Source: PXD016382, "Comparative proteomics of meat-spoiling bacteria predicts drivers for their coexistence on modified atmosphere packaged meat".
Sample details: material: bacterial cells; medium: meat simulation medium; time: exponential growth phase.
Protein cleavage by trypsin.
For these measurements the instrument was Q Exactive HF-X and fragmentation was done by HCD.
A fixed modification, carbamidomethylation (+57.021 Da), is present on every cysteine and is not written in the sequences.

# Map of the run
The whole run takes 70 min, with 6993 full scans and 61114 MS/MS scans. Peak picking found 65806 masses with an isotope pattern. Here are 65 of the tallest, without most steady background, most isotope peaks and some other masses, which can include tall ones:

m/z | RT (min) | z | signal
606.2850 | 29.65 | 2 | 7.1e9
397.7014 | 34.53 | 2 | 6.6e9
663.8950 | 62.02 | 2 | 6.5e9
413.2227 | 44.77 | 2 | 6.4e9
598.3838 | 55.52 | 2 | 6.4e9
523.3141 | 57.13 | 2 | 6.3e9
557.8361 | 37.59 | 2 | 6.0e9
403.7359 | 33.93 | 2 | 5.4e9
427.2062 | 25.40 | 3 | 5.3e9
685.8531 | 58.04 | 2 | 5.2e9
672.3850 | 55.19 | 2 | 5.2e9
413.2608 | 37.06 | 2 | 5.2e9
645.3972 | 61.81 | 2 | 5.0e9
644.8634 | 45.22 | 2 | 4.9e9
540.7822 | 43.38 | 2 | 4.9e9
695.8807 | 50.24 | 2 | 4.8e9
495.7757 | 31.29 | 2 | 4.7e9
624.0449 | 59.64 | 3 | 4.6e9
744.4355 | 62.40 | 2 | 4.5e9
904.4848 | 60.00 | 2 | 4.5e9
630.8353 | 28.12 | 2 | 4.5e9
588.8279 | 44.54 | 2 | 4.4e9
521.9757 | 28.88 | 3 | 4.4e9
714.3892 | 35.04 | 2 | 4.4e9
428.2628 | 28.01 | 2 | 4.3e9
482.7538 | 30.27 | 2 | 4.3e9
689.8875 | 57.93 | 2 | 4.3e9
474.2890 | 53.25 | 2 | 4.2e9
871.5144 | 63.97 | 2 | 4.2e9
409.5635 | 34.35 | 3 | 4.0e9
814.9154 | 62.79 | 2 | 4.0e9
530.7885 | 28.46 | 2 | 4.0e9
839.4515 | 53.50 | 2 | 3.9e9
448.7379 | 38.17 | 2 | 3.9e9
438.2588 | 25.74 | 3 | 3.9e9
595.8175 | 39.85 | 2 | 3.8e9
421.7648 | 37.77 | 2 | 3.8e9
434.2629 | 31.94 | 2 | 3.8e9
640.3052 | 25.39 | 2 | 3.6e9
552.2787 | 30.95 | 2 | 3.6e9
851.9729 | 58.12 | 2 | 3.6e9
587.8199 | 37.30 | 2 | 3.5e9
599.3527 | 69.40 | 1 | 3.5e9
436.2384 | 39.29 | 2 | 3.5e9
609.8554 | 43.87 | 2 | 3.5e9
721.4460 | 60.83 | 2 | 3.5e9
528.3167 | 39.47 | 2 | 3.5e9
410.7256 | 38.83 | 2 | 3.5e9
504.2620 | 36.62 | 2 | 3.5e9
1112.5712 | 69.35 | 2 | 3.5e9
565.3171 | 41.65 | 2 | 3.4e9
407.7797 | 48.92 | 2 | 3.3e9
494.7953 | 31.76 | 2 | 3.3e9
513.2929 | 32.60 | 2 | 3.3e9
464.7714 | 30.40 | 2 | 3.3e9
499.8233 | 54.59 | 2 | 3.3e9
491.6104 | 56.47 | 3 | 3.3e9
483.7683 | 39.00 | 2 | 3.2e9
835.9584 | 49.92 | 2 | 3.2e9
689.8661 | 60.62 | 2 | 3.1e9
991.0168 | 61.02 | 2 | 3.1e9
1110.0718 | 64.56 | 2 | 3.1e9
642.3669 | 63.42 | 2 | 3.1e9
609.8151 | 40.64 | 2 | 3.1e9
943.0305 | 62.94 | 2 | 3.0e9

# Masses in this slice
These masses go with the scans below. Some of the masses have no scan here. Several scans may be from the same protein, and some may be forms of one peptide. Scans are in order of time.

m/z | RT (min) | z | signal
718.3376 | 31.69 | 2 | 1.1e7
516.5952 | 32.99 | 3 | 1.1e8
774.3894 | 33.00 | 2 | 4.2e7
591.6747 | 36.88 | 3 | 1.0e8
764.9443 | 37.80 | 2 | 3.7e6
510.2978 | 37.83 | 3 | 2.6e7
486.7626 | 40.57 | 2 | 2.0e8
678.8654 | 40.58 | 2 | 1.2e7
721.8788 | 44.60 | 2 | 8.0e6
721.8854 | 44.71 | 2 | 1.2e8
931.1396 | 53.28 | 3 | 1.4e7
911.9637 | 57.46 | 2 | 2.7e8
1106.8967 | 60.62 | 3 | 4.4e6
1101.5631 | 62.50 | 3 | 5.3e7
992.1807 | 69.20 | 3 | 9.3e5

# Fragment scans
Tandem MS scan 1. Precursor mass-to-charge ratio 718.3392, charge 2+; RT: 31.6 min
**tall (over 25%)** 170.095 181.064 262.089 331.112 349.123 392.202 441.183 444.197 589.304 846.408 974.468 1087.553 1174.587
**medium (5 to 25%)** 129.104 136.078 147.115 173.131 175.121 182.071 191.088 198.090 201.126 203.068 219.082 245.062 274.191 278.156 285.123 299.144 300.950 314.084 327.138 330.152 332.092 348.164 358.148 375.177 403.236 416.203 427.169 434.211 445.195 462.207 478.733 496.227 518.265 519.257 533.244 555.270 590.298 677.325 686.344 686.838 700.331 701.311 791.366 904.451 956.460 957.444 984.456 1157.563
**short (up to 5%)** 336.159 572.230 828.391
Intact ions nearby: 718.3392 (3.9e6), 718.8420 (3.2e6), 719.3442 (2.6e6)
Peptide: NM(+15.99)SIQEQADEVR - very high, 99%
From: Inosine-5'-monophosphate dehydrogenase (guaB, A0A2R8A4L3)
Peak assignments:
* 173.131 = int(SI-CO)
* 175.121 = y1
* 198.090 = b2-CH4SO
* 201.126 = int(SI)
* 245.062 = b2-NH3
* 262.089 = b2
* 274.191 = y2
* 285.123 = b3-CH4SO
* 330.152 = int(M(+15.99)SI-H2O)
* 331.112 = b3-H2O
* 332.092 = b3-NH3
* 348.164 = int(M(+15.99)SI)
* 349.123 = b3
* 403.236 = y3
* 434.211 = a4
* 444.197 = b4-H2O
* 462.207 = b4
* 478.733 = y8-H2O²⁺
* 518.265 = y4
* 589.304 = y5
* 700.331 = y6-NH3
* 828.391 = y7-H2O
* 846.408 = y7
* 956.460 = y8-H2O
* 957.444 = y8-NH3
* 974.468 = y8
* 1087.553 = y9
* 1157.563 = y10-NH3
* 1174.587 = y10

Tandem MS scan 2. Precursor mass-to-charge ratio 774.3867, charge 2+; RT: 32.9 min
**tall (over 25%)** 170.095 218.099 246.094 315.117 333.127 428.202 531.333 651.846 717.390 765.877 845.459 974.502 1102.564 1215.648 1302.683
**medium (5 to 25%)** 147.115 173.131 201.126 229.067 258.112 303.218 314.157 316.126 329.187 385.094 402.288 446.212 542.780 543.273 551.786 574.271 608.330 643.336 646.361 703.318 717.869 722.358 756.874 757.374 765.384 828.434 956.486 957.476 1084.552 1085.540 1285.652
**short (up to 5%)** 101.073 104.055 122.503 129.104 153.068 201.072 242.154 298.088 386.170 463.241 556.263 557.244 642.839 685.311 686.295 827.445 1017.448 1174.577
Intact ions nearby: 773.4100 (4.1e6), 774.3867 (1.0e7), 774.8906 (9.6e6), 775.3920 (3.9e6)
Peptide: NMSIQEQADEVRK - very high, 99%
From: Inosine-5'-monophosphate dehydrogenase (guaB, A0A2R8A4L3)
Peak assignments:
* 101.073 = Q immonium
* 104.055 = M immonium
* 129.104 = y1-H2O
* 147.115 = y1
* 173.131 = int(SI-CO)
* 201.126 = int(SI)
* 218.099 = a2
* 229.067 = b2-NH3
* 242.154 = int(IQ)
* 246.094 = b2
* 258.112 = int(QE)
* 303.218 = y2
* 315.117 = b3-H2O
* 329.187 = int(SIQ)
* 333.127 = b3
* 386.170 = int(QEQ)
* 402.288 = y3
* 428.202 = b4-H2O
* 446.212 = b4
* 531.333 = y4
* 542.780 = y9-H2O²⁺
* 543.273 = y9-NH3²⁺
* 551.786 = y9²⁺
* 556.263 = b5-H2O
* 557.244 = b5-NH3
* 574.271 = b5
* 608.330 = y10²⁺
* 642.839 = y11-H2O²⁺
* 643.336 = y11-NH3²⁺
* 646.361 = y5
* 651.846 = y11²⁺
* 685.311 = b6-H2O
* 686.295 = b6-NH3
* 703.318 = b6
* 765.384 = prec-H2O²⁺
* 765.877 = prec-NH3²⁺
* 827.445 = y7-H2O
* 828.434 = y7-NH3
* 845.459 = y7
* 956.486 = y8-H2O
* 957.476 = y8-NH3
* 974.502 = y8
* 1017.448 = b9
* 1084.552 = y9-H2O
* 1085.540 = y9-NH3
* 1102.564 = y9
* 1215.648 = y10
* 1285.652 = y11-NH3
* 1302.683 = y11

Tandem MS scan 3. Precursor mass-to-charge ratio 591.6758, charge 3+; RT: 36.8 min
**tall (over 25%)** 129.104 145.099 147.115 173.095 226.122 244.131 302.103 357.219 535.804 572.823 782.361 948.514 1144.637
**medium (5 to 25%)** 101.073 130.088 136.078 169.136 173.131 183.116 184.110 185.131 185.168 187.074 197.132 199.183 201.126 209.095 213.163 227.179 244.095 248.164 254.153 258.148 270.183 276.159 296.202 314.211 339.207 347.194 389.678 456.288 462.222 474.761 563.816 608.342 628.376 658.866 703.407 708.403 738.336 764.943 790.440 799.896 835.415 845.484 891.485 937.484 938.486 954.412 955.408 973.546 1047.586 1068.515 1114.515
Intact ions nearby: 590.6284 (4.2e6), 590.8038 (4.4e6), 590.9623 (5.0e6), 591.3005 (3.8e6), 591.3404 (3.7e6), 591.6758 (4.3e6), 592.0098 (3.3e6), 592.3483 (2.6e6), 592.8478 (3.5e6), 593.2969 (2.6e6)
Peptide: DKLVTAPVGTSLKDAEK as its M+1 isotope - very high, 99%
From: Inosine-5'-monophosphate dehydrogenase (guaB, A0A2R8A4L3)
Peak assignments:
* 129.104 = y1-H2O
* 130.088 = y1-NH3
* 145.099 = int(TA-CO)
* 147.115 = y1
* 169.136 = int(PV-CO)
* 173.095 = int(TA)
* 173.131 = int(VT-CO)
* 183.116 = int(VT-H2O)
* 185.168 = int(LV-CO)
* 187.074 = int(DA)
* 197.132 = int(PV)
* 201.126 = int(VT)
* 213.163 = int(LV)
* 226.122 = b2-H2O
* 244.131 = b2
* 254.153 = int(PVG)
* 258.148 = y2-H2O
* 276.159 = y2
* 296.202 = int(LVT-H2O)
* 314.211 = int(LVT)
* 339.207 = b3-H2O
* 347.194 = y3
* 357.219 = b3
* 456.288 = b4
* 462.222 = y4
* 474.761 = y9²⁺
* 563.816 = y11-H2O²⁺
* 572.823 = y11²⁺
* 608.342 = y12²⁺
* 628.376 = b6
* 658.866 = y13²⁺
* 703.407 = y6
* 708.403 = y14²⁺
* 764.943 = y15²⁺
* 790.440 = y7
* 891.485 = y8
* 948.514 = y9
* 1047.586 = y10
* 1144.637 = y11

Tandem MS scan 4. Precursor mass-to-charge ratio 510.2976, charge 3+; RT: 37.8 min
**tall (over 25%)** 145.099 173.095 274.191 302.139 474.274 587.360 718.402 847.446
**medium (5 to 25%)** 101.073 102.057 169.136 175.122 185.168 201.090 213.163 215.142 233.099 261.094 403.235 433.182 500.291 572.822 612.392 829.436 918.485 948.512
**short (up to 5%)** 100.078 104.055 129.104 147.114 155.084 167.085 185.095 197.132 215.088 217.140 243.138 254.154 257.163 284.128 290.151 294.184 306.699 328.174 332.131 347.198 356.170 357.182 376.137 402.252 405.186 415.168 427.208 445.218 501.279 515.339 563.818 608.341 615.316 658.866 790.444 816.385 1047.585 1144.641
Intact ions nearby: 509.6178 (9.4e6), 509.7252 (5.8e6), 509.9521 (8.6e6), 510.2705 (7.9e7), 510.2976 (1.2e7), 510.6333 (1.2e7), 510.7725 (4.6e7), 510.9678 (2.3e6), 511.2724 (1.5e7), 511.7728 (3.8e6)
Peptide: LVTAPVGTSLKDAEK - high, 90%
From: Inosine-5'-monophosphate dehydrogenase (guaB, A0A2R8A4L3)
Peak assignments:
* 102.057 = E immonium
* 129.104 = y1-H2O
* 147.114 = y1
* 185.168 = a2
* 213.163 = b2
* 347.198 = y3
* 563.818 = y11-H2O²⁺
* 572.822 = y11²⁺
* 608.341 = y12²⁺
* 658.866 = y13²⁺
* 790.444 = y7
* 948.512 = y9
* 1047.585 = y10
* 1144.641 = y11
Looks chimeric with: TAEMIAEVR (2+, m/z 510.27): b2 173.095, y1 175.122, y2 274.191, b3 302.139, y3 403.235, b4 433.182, y4 474.274, y5 587.360, y6 718.402, y7 847.446, y8 918.485

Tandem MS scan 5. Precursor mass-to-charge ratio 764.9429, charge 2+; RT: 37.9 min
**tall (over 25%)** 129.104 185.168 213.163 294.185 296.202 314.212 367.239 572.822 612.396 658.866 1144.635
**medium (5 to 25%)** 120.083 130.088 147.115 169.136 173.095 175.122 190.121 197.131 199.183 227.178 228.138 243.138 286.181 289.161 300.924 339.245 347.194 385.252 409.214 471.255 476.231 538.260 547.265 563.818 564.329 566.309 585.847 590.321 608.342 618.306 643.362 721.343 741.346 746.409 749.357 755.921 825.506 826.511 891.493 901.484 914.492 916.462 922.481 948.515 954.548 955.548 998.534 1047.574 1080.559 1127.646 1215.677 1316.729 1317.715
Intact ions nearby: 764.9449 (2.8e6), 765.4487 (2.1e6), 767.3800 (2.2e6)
Same neutral mass as scan 4, at another charge and at about the same time. Recurring here: that scan's y1, y3, y9, y10, y11, y11²⁺, y12²⁺ and y13²⁺.
Peptide: LVTAPVGTSLKDAEK - very high, 99%
From: Inosine-5'-monophosphate dehydrogenase (guaB, A0A2R8A4L3)
Peak assignments:
* 129.104 = y1-H2O
* 130.088 = y1-NH3
* 147.115 = y1
* 169.136 = int(PV-CO)
* 173.095 = int(TA)
* 185.168 = a2
* 197.131 = int(PV)
* 213.163 = b2
* 296.202 = b3-H2O
* 314.212 = b3
* 347.194 = y3
* 367.239 = b4-H2O
* 385.252 = b4
* 563.818 = y11-H2O²⁺
* 572.822 = y11²⁺
* 590.321 = y5
* 608.342 = y12²⁺
* 658.866 = y13²⁺
* 891.493 = y8
* 948.515 = y9
* 1047.574 = y10
* 1144.635 = y11
* 1215.677 = y12
* 1316.729 = y13

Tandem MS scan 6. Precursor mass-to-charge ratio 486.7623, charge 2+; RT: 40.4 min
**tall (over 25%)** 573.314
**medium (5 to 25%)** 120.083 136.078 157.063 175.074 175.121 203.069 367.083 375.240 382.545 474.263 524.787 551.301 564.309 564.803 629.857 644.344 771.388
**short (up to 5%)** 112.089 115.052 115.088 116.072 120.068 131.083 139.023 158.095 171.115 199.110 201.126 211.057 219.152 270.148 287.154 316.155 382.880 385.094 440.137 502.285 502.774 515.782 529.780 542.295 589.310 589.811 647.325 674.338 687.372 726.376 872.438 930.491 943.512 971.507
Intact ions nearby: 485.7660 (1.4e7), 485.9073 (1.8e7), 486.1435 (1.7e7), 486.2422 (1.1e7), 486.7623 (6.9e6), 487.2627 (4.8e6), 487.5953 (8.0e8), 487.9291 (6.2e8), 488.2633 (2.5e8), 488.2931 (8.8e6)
Peptide: FVTDYSIK - low, 60% or something unlisted - low, 40%
From: Inosine-5'-monophosphate dehydrogenase (guaB, A0A2R8A4L3), if the peptide is right
Peak assignments:
* 120.083 = F immonium
* 136.078 = Y immonium
* 219.152 = a2
* 726.376 = y6

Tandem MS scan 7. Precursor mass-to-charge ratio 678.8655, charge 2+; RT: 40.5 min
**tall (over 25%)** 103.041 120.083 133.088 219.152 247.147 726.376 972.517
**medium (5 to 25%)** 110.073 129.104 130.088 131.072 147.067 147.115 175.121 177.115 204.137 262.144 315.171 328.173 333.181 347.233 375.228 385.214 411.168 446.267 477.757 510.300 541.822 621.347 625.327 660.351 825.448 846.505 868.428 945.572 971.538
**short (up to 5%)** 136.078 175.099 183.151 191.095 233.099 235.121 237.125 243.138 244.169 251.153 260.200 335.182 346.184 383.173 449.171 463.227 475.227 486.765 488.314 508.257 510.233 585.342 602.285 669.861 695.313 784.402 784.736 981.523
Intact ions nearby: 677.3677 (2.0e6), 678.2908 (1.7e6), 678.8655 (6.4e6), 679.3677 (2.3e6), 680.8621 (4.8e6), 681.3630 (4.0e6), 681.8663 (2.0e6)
Peptide: DLRFVTDYSIK - high, 90%
From: Inosine-5'-monophosphate dehydrogenase (guaB, A0A2R8A4L3)
Peak assignments:
* 120.083 = F immonium
* 129.104 = y1-H2O
* 130.088 = y1-NH3
* 136.078 = Y immonium
* 147.115 = y1
* 219.152 = int(FV-CO)
* 247.147 = int(FV)
* 260.200 = y2
* 347.233 = y3
* 463.227 = int(FVTD)
* 477.757 = y8-H2O²⁺
* 486.765 = y8²⁺
* 510.300 = y4
* 625.327 = y5
* 669.861 = prec-H2O²⁺
* 726.376 = y6
* 825.448 = y7
* 972.517 = y8

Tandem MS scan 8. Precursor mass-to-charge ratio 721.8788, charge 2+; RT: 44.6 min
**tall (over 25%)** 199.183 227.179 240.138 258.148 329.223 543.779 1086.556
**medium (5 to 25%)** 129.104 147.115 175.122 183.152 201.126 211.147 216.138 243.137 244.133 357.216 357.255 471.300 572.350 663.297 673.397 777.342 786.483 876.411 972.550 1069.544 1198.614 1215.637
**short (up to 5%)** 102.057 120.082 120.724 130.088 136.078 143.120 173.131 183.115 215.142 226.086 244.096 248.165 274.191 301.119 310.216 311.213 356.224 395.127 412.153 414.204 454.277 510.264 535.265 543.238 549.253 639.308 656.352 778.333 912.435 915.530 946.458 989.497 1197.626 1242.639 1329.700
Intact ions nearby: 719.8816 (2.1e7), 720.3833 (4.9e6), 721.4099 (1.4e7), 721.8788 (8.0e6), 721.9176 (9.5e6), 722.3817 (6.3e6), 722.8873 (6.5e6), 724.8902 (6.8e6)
Peptide: ISGVPIVNNMQDR - high, 90%
From: Inosine-5'-monophosphate dehydrogenase (guaB, A0A2R8A4L3)
Peak assignments:
* 173.131 = a2
* 175.122 = y1
* 183.115 = b2-H2O
* 183.152 = int(PI-CO)
* 201.126 = b2
* 211.147 = int(PI)
* 240.138 = b3-H2O
* 244.096 = int(QD)
* 244.133 = int(SGV)
* 258.148 = b3
* 310.216 = int(VPI)
* 329.223 = a4
* 357.216 = b4
* 454.277 = b5
* 535.265 = y9-NH3²⁺
* 543.779 = y9²⁺
* 549.253 = y4
* 663.297 = y5
* 777.342 = y6
* 876.411 = y7
* 989.497 = y8
* 1086.556 = y9
* 1242.639 = y11

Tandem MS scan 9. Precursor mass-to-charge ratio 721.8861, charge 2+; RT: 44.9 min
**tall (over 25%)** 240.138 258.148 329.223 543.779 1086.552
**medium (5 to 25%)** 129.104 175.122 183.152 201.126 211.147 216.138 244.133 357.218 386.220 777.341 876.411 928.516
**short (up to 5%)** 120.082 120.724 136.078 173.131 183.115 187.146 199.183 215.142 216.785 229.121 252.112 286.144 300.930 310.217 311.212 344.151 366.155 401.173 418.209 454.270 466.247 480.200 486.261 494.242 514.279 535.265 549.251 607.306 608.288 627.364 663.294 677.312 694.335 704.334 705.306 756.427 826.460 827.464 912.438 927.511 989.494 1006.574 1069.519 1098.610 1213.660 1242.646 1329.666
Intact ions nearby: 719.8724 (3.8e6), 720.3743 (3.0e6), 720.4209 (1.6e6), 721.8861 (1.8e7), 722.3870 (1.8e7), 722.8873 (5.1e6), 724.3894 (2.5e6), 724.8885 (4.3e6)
Same precursor as scan 8 and at about the same time. The peaks in common include scan 8's y4, y5, y6, y7, y8, y9, y9²⁺ and y11.
Peptide: ISGVPIVNNMQDR - very high, 99%
From: Inosine-5'-monophosphate dehydrogenase (guaB, A0A2R8A4L3)
Peak assignments:
* 173.131 = a2
* 175.122 = y1
* 183.115 = b2-H2O
* 183.152 = int(PI-CO)
* 201.126 = b2
* 211.147 = int(PI)
* 240.138 = b3-H2O
* 244.133 = int(SGV)
* 258.148 = b3
* 310.217 = int(VPI)
* 329.223 = a4
* 357.218 = b4
* 418.209 = y3
* 454.270 = b5
* 535.265 = y9-NH3²⁺
* 543.779 = y9²⁺
* 549.251 = y4
* 663.294 = y5
* 777.341 = y6
* 876.411 = y7
* 989.494 = y8
* 1069.519 = y9-NH3
* 1086.552 = y9
* 1242.646 = y11
* 1329.666 = y12

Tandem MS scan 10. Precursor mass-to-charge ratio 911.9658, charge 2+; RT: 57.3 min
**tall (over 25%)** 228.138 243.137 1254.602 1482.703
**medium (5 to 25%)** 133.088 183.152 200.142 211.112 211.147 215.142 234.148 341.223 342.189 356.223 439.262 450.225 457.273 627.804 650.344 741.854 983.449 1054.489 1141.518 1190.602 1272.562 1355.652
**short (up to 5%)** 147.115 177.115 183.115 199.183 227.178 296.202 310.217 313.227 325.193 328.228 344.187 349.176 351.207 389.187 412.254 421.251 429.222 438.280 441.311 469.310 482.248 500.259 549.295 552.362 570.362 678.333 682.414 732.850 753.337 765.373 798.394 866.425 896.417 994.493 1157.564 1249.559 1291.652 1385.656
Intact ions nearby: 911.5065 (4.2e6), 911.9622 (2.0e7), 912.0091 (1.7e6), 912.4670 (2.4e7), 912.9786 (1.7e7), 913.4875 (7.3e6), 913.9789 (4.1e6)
Peptide: LNIPLMSASMDTVTDSK - very high, 99%
From: Inosine-5'-monophosphate dehydrogenase (guaB, A0A2R8A4L3)
Peak assignments:
* 147.115 = y1
* 183.152 = int(IP-CO)
* 200.142 = a2
* 211.112 = b2-NH3
* 211.147 = int(IP)
* 228.138 = b2
* 234.148 = y2
* 313.227 = a3
* 325.193 = int(NIP)
* 341.223 = b3
* 342.189 = int(PLM)
* 349.176 = y3
* 421.251 = b4-NH3
* 429.222 = int(PLMS)
* 438.280 = b4
* 450.225 = y4
* 500.259 = int(PLMSA)
* 549.295 = y5
* 650.344 = y6
* 732.850 = y14-H2O²⁺
* 741.854 = y14²⁺
* 765.373 = y7
* 798.394 = y15²⁺
* 896.417 = y8
* 983.449 = y9
* 1054.489 = y10
* 1141.518 = y11
* 1272.562 = y12
* 1385.656 = y13
* 1482.703 = y14
Looks chimeric with: IELLTPYQINM(+15.99)DMVK (2+, m/z 912.48): b2 243.137, b3 356.223, b4 469.310, b5 570.362, y6 753.337, y7 866.425, y10 1254.602, y11 1355.652

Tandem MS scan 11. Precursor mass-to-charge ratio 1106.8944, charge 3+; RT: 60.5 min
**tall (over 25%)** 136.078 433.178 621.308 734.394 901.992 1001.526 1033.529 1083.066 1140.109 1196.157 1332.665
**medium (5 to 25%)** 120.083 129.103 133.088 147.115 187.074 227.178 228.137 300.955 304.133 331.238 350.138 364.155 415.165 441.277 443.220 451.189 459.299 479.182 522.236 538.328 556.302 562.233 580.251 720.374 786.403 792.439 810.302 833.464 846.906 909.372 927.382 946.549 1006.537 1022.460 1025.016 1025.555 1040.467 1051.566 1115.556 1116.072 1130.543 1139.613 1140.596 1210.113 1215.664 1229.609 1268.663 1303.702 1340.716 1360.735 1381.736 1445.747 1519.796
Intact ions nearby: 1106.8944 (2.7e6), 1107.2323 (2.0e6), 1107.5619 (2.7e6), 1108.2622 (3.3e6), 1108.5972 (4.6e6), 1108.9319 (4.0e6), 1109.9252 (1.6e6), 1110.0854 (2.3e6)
Peptide: EGYTFDDVLLVPAESHVLPNDVDM(+15.99)SVQLAK as its M+1 isotope - high, 90%
From: Inosine-5'-monophosphate dehydrogenase (guaB, A0A2R8A4L3)
Peak assignments:
* 120.083 = F immonium
* 129.103 = y1-H2O
* 136.078 = Y immonium
* 147.115 = y1
* 187.074 = b2
* 227.178 = int(LL)
* 228.137 = int(VQ)
* 331.238 = y3
* 350.138 = b3
* 364.155 = int(TFD)
* 433.178 = b4-H2O
* 441.277 = int(DVLL)
* 443.220 = int(DDVL)
* 451.189 = b4
* 459.299 = y4
* 479.182 = int(TFDD)
* 522.236 = int(PAESH)
* 580.251 = b5-H2O
* 621.308 = int(PAESHV)
* 792.439 = y7
* 810.302 = b7-H2O
* 909.372 = b8-H2O
* 927.382 = b8
* 1001.526 = y19-CH4SO²⁺
* 1006.537 = y9
* 1022.460 = b9-H2O
* 1025.016 = y19-NH3²⁺
* 1033.529 = y19²⁺
* 1040.467 = b9
* 1083.066 = y20²⁺
* 1139.613 = y21²⁺
* 1140.109 = y21²⁺ iso1
* 1196.157 = y22²⁺
* 1268.663 = y12-CH4SO
* 1332.665 = y12
* 1445.747 = y13

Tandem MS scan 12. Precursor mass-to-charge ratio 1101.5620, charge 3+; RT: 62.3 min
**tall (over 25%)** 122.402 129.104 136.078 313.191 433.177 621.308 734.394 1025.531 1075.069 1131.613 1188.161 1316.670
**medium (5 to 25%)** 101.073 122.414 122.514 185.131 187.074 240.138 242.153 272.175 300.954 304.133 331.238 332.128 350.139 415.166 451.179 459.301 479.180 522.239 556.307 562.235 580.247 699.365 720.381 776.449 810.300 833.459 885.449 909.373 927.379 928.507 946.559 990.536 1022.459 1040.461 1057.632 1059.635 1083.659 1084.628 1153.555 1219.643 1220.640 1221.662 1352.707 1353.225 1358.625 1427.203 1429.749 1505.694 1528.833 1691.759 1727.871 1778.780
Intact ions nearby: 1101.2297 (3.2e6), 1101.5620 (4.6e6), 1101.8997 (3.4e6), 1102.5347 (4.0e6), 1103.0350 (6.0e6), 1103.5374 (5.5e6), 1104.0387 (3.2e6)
Peptide: EGYTFDDVLLVPAESHVLPNDVDMSVQLAK as its M+1 isotope - very high, 99%
From: Inosine-5'-monophosphate dehydrogenase (guaB, A0A2R8A4L3)
Peak assignments:
* 101.073 = Q immonium
* 129.104 = y1-H2O
* 136.078 = Y immonium
* 185.131 = int(LA)
* 187.074 = b2
* 242.153 = int(QL)
* 313.191 = int(QLA)
* 331.238 = y3
* 332.128 = b3-H2O
* 350.139 = b3
* 433.177 = b4-H2O
* 451.179 = b4
* 459.301 = y4
* 479.180 = int(TFDD)
* 522.239 = int(PAESH)
* 580.247 = b5-H2O
* 621.308 = int(PAESHV)
* 776.449 = y7
* 810.300 = b7-H2O
* 833.459 = y15²⁺
* 909.373 = b8-H2O
* 927.379 = b8
* 990.536 = y9
* 1022.459 = b9-H2O
* 1025.531 = y19²⁺
* 1040.461 = b9
* 1075.069 = y20²⁺
* 1131.613 = y21²⁺
* 1153.555 = b10
* 1188.161 = y22²⁺
* 1316.670 = y12
* 1352.707 = y25²⁺
* 1429.749 = y13
* 1528.833 = y14

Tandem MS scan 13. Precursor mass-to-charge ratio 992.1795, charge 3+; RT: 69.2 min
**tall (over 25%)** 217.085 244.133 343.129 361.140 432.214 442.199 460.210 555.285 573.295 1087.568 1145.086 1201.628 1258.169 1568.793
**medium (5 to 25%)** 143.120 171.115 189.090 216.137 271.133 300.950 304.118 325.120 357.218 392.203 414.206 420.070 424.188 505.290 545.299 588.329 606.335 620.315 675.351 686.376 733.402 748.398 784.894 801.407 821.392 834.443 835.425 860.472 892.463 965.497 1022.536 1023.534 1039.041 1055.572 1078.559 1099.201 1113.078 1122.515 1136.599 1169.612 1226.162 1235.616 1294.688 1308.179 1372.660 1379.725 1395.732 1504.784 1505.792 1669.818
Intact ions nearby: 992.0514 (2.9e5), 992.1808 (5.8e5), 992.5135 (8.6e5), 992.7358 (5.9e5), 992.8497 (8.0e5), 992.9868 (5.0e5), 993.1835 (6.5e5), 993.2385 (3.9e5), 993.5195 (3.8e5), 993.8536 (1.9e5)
Peptide: SESGVIIDPFFLTPVHLVSDAEELM(+15.99)GR - very high, 99%
From: Inosine-5'-monophosphate dehydrogenase (guaB, A0A2R8A4L3)
Peak assignments:
* 189.090 = a2
* 217.085 = b2
* 244.133 = int(SGV)
* 304.118 = b3
* 343.129 = b4-H2O
* 357.218 = int(SGVI)
* 361.140 = b4
* 392.203 = int(PFF)
* 432.214 = a5
* 442.199 = b5-H2O
* 460.210 = b5
* 505.290 = int(PFFL)
* 545.299 = a6
* 555.285 = b6-H2O
* 573.295 = b6
* 606.335 = int(PFFLT)
* 686.376 = b7
* 784.894 = y14²⁺
* 801.407 = b8
* 821.392 = y7
* 835.425 = y15²⁺
* 965.497 = y17²⁺
* 1039.041 = y18²⁺
* 1055.572 = y19-CH4SO²⁺
* 1078.559 = y19-H2O²⁺
* 1087.568 = y19²⁺
* 1113.078 = b21²⁺
* 1122.515 = y10
* 1145.086 = y20²⁺
* 1201.628 = y21²⁺
* 1226.162 = y22-CH4SO²⁺
* 1235.616 = y11
* 1258.169 = y22²⁺
* 1372.660 = y12
* 1379.725 = y25²⁺
* 1568.793 = y14
* 1669.818 = y15

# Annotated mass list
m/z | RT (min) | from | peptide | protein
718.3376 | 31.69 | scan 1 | NM(+15.99)SIQEQADEVR | guaB
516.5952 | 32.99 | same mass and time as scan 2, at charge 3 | NMSIQEQADEVRK | guaB
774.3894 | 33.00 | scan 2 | NMSIQEQADEVRK | guaB
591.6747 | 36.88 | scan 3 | DKLVTAPVGTSLKDAEK as its M+1 isotope | guaB
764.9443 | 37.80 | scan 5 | LVTAPVGTSLKDAEK | guaB
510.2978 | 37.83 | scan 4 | LVTAPVGTSLKDAEK | guaB
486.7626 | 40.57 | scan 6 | FVTDYSIK (uncertain) | guaB, if the peptide is right
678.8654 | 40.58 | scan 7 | DLRFVTDYSIK | guaB
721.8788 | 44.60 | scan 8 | ISGVPIVNNMQDR | guaB
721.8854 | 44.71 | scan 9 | ISGVPIVNNMQDR | guaB
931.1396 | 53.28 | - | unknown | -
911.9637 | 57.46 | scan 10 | LNIPLMSASMDTVTDSK | guaB
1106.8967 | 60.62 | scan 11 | EGYTFDDVLLVPAESHVLPNDVDM(+15.99)SVQLAK as its M+1 isotope | guaB
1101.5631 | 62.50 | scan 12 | EGYTFDDVLLVPAESHVLPNDVDMSVQLAK as its M+1 isotope | guaB
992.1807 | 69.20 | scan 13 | SESGVIIDPFFLTPVHLVSDAEELM(+15.99)GR | guaB

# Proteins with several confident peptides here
- Scans 1, 2, 3, 4, 5, 7, 8, 9, 10, 11, 12 and 13: 9 peptides of Inosine-5'-monophosphate dehydrogenase (guaB, A0A2R8A4L3). These scans cover residues 11-40, 44-60, 77-89, 93-119, 122-134, 144-154 and 162-178 of its 493 residues. Scan 6 may belong here too.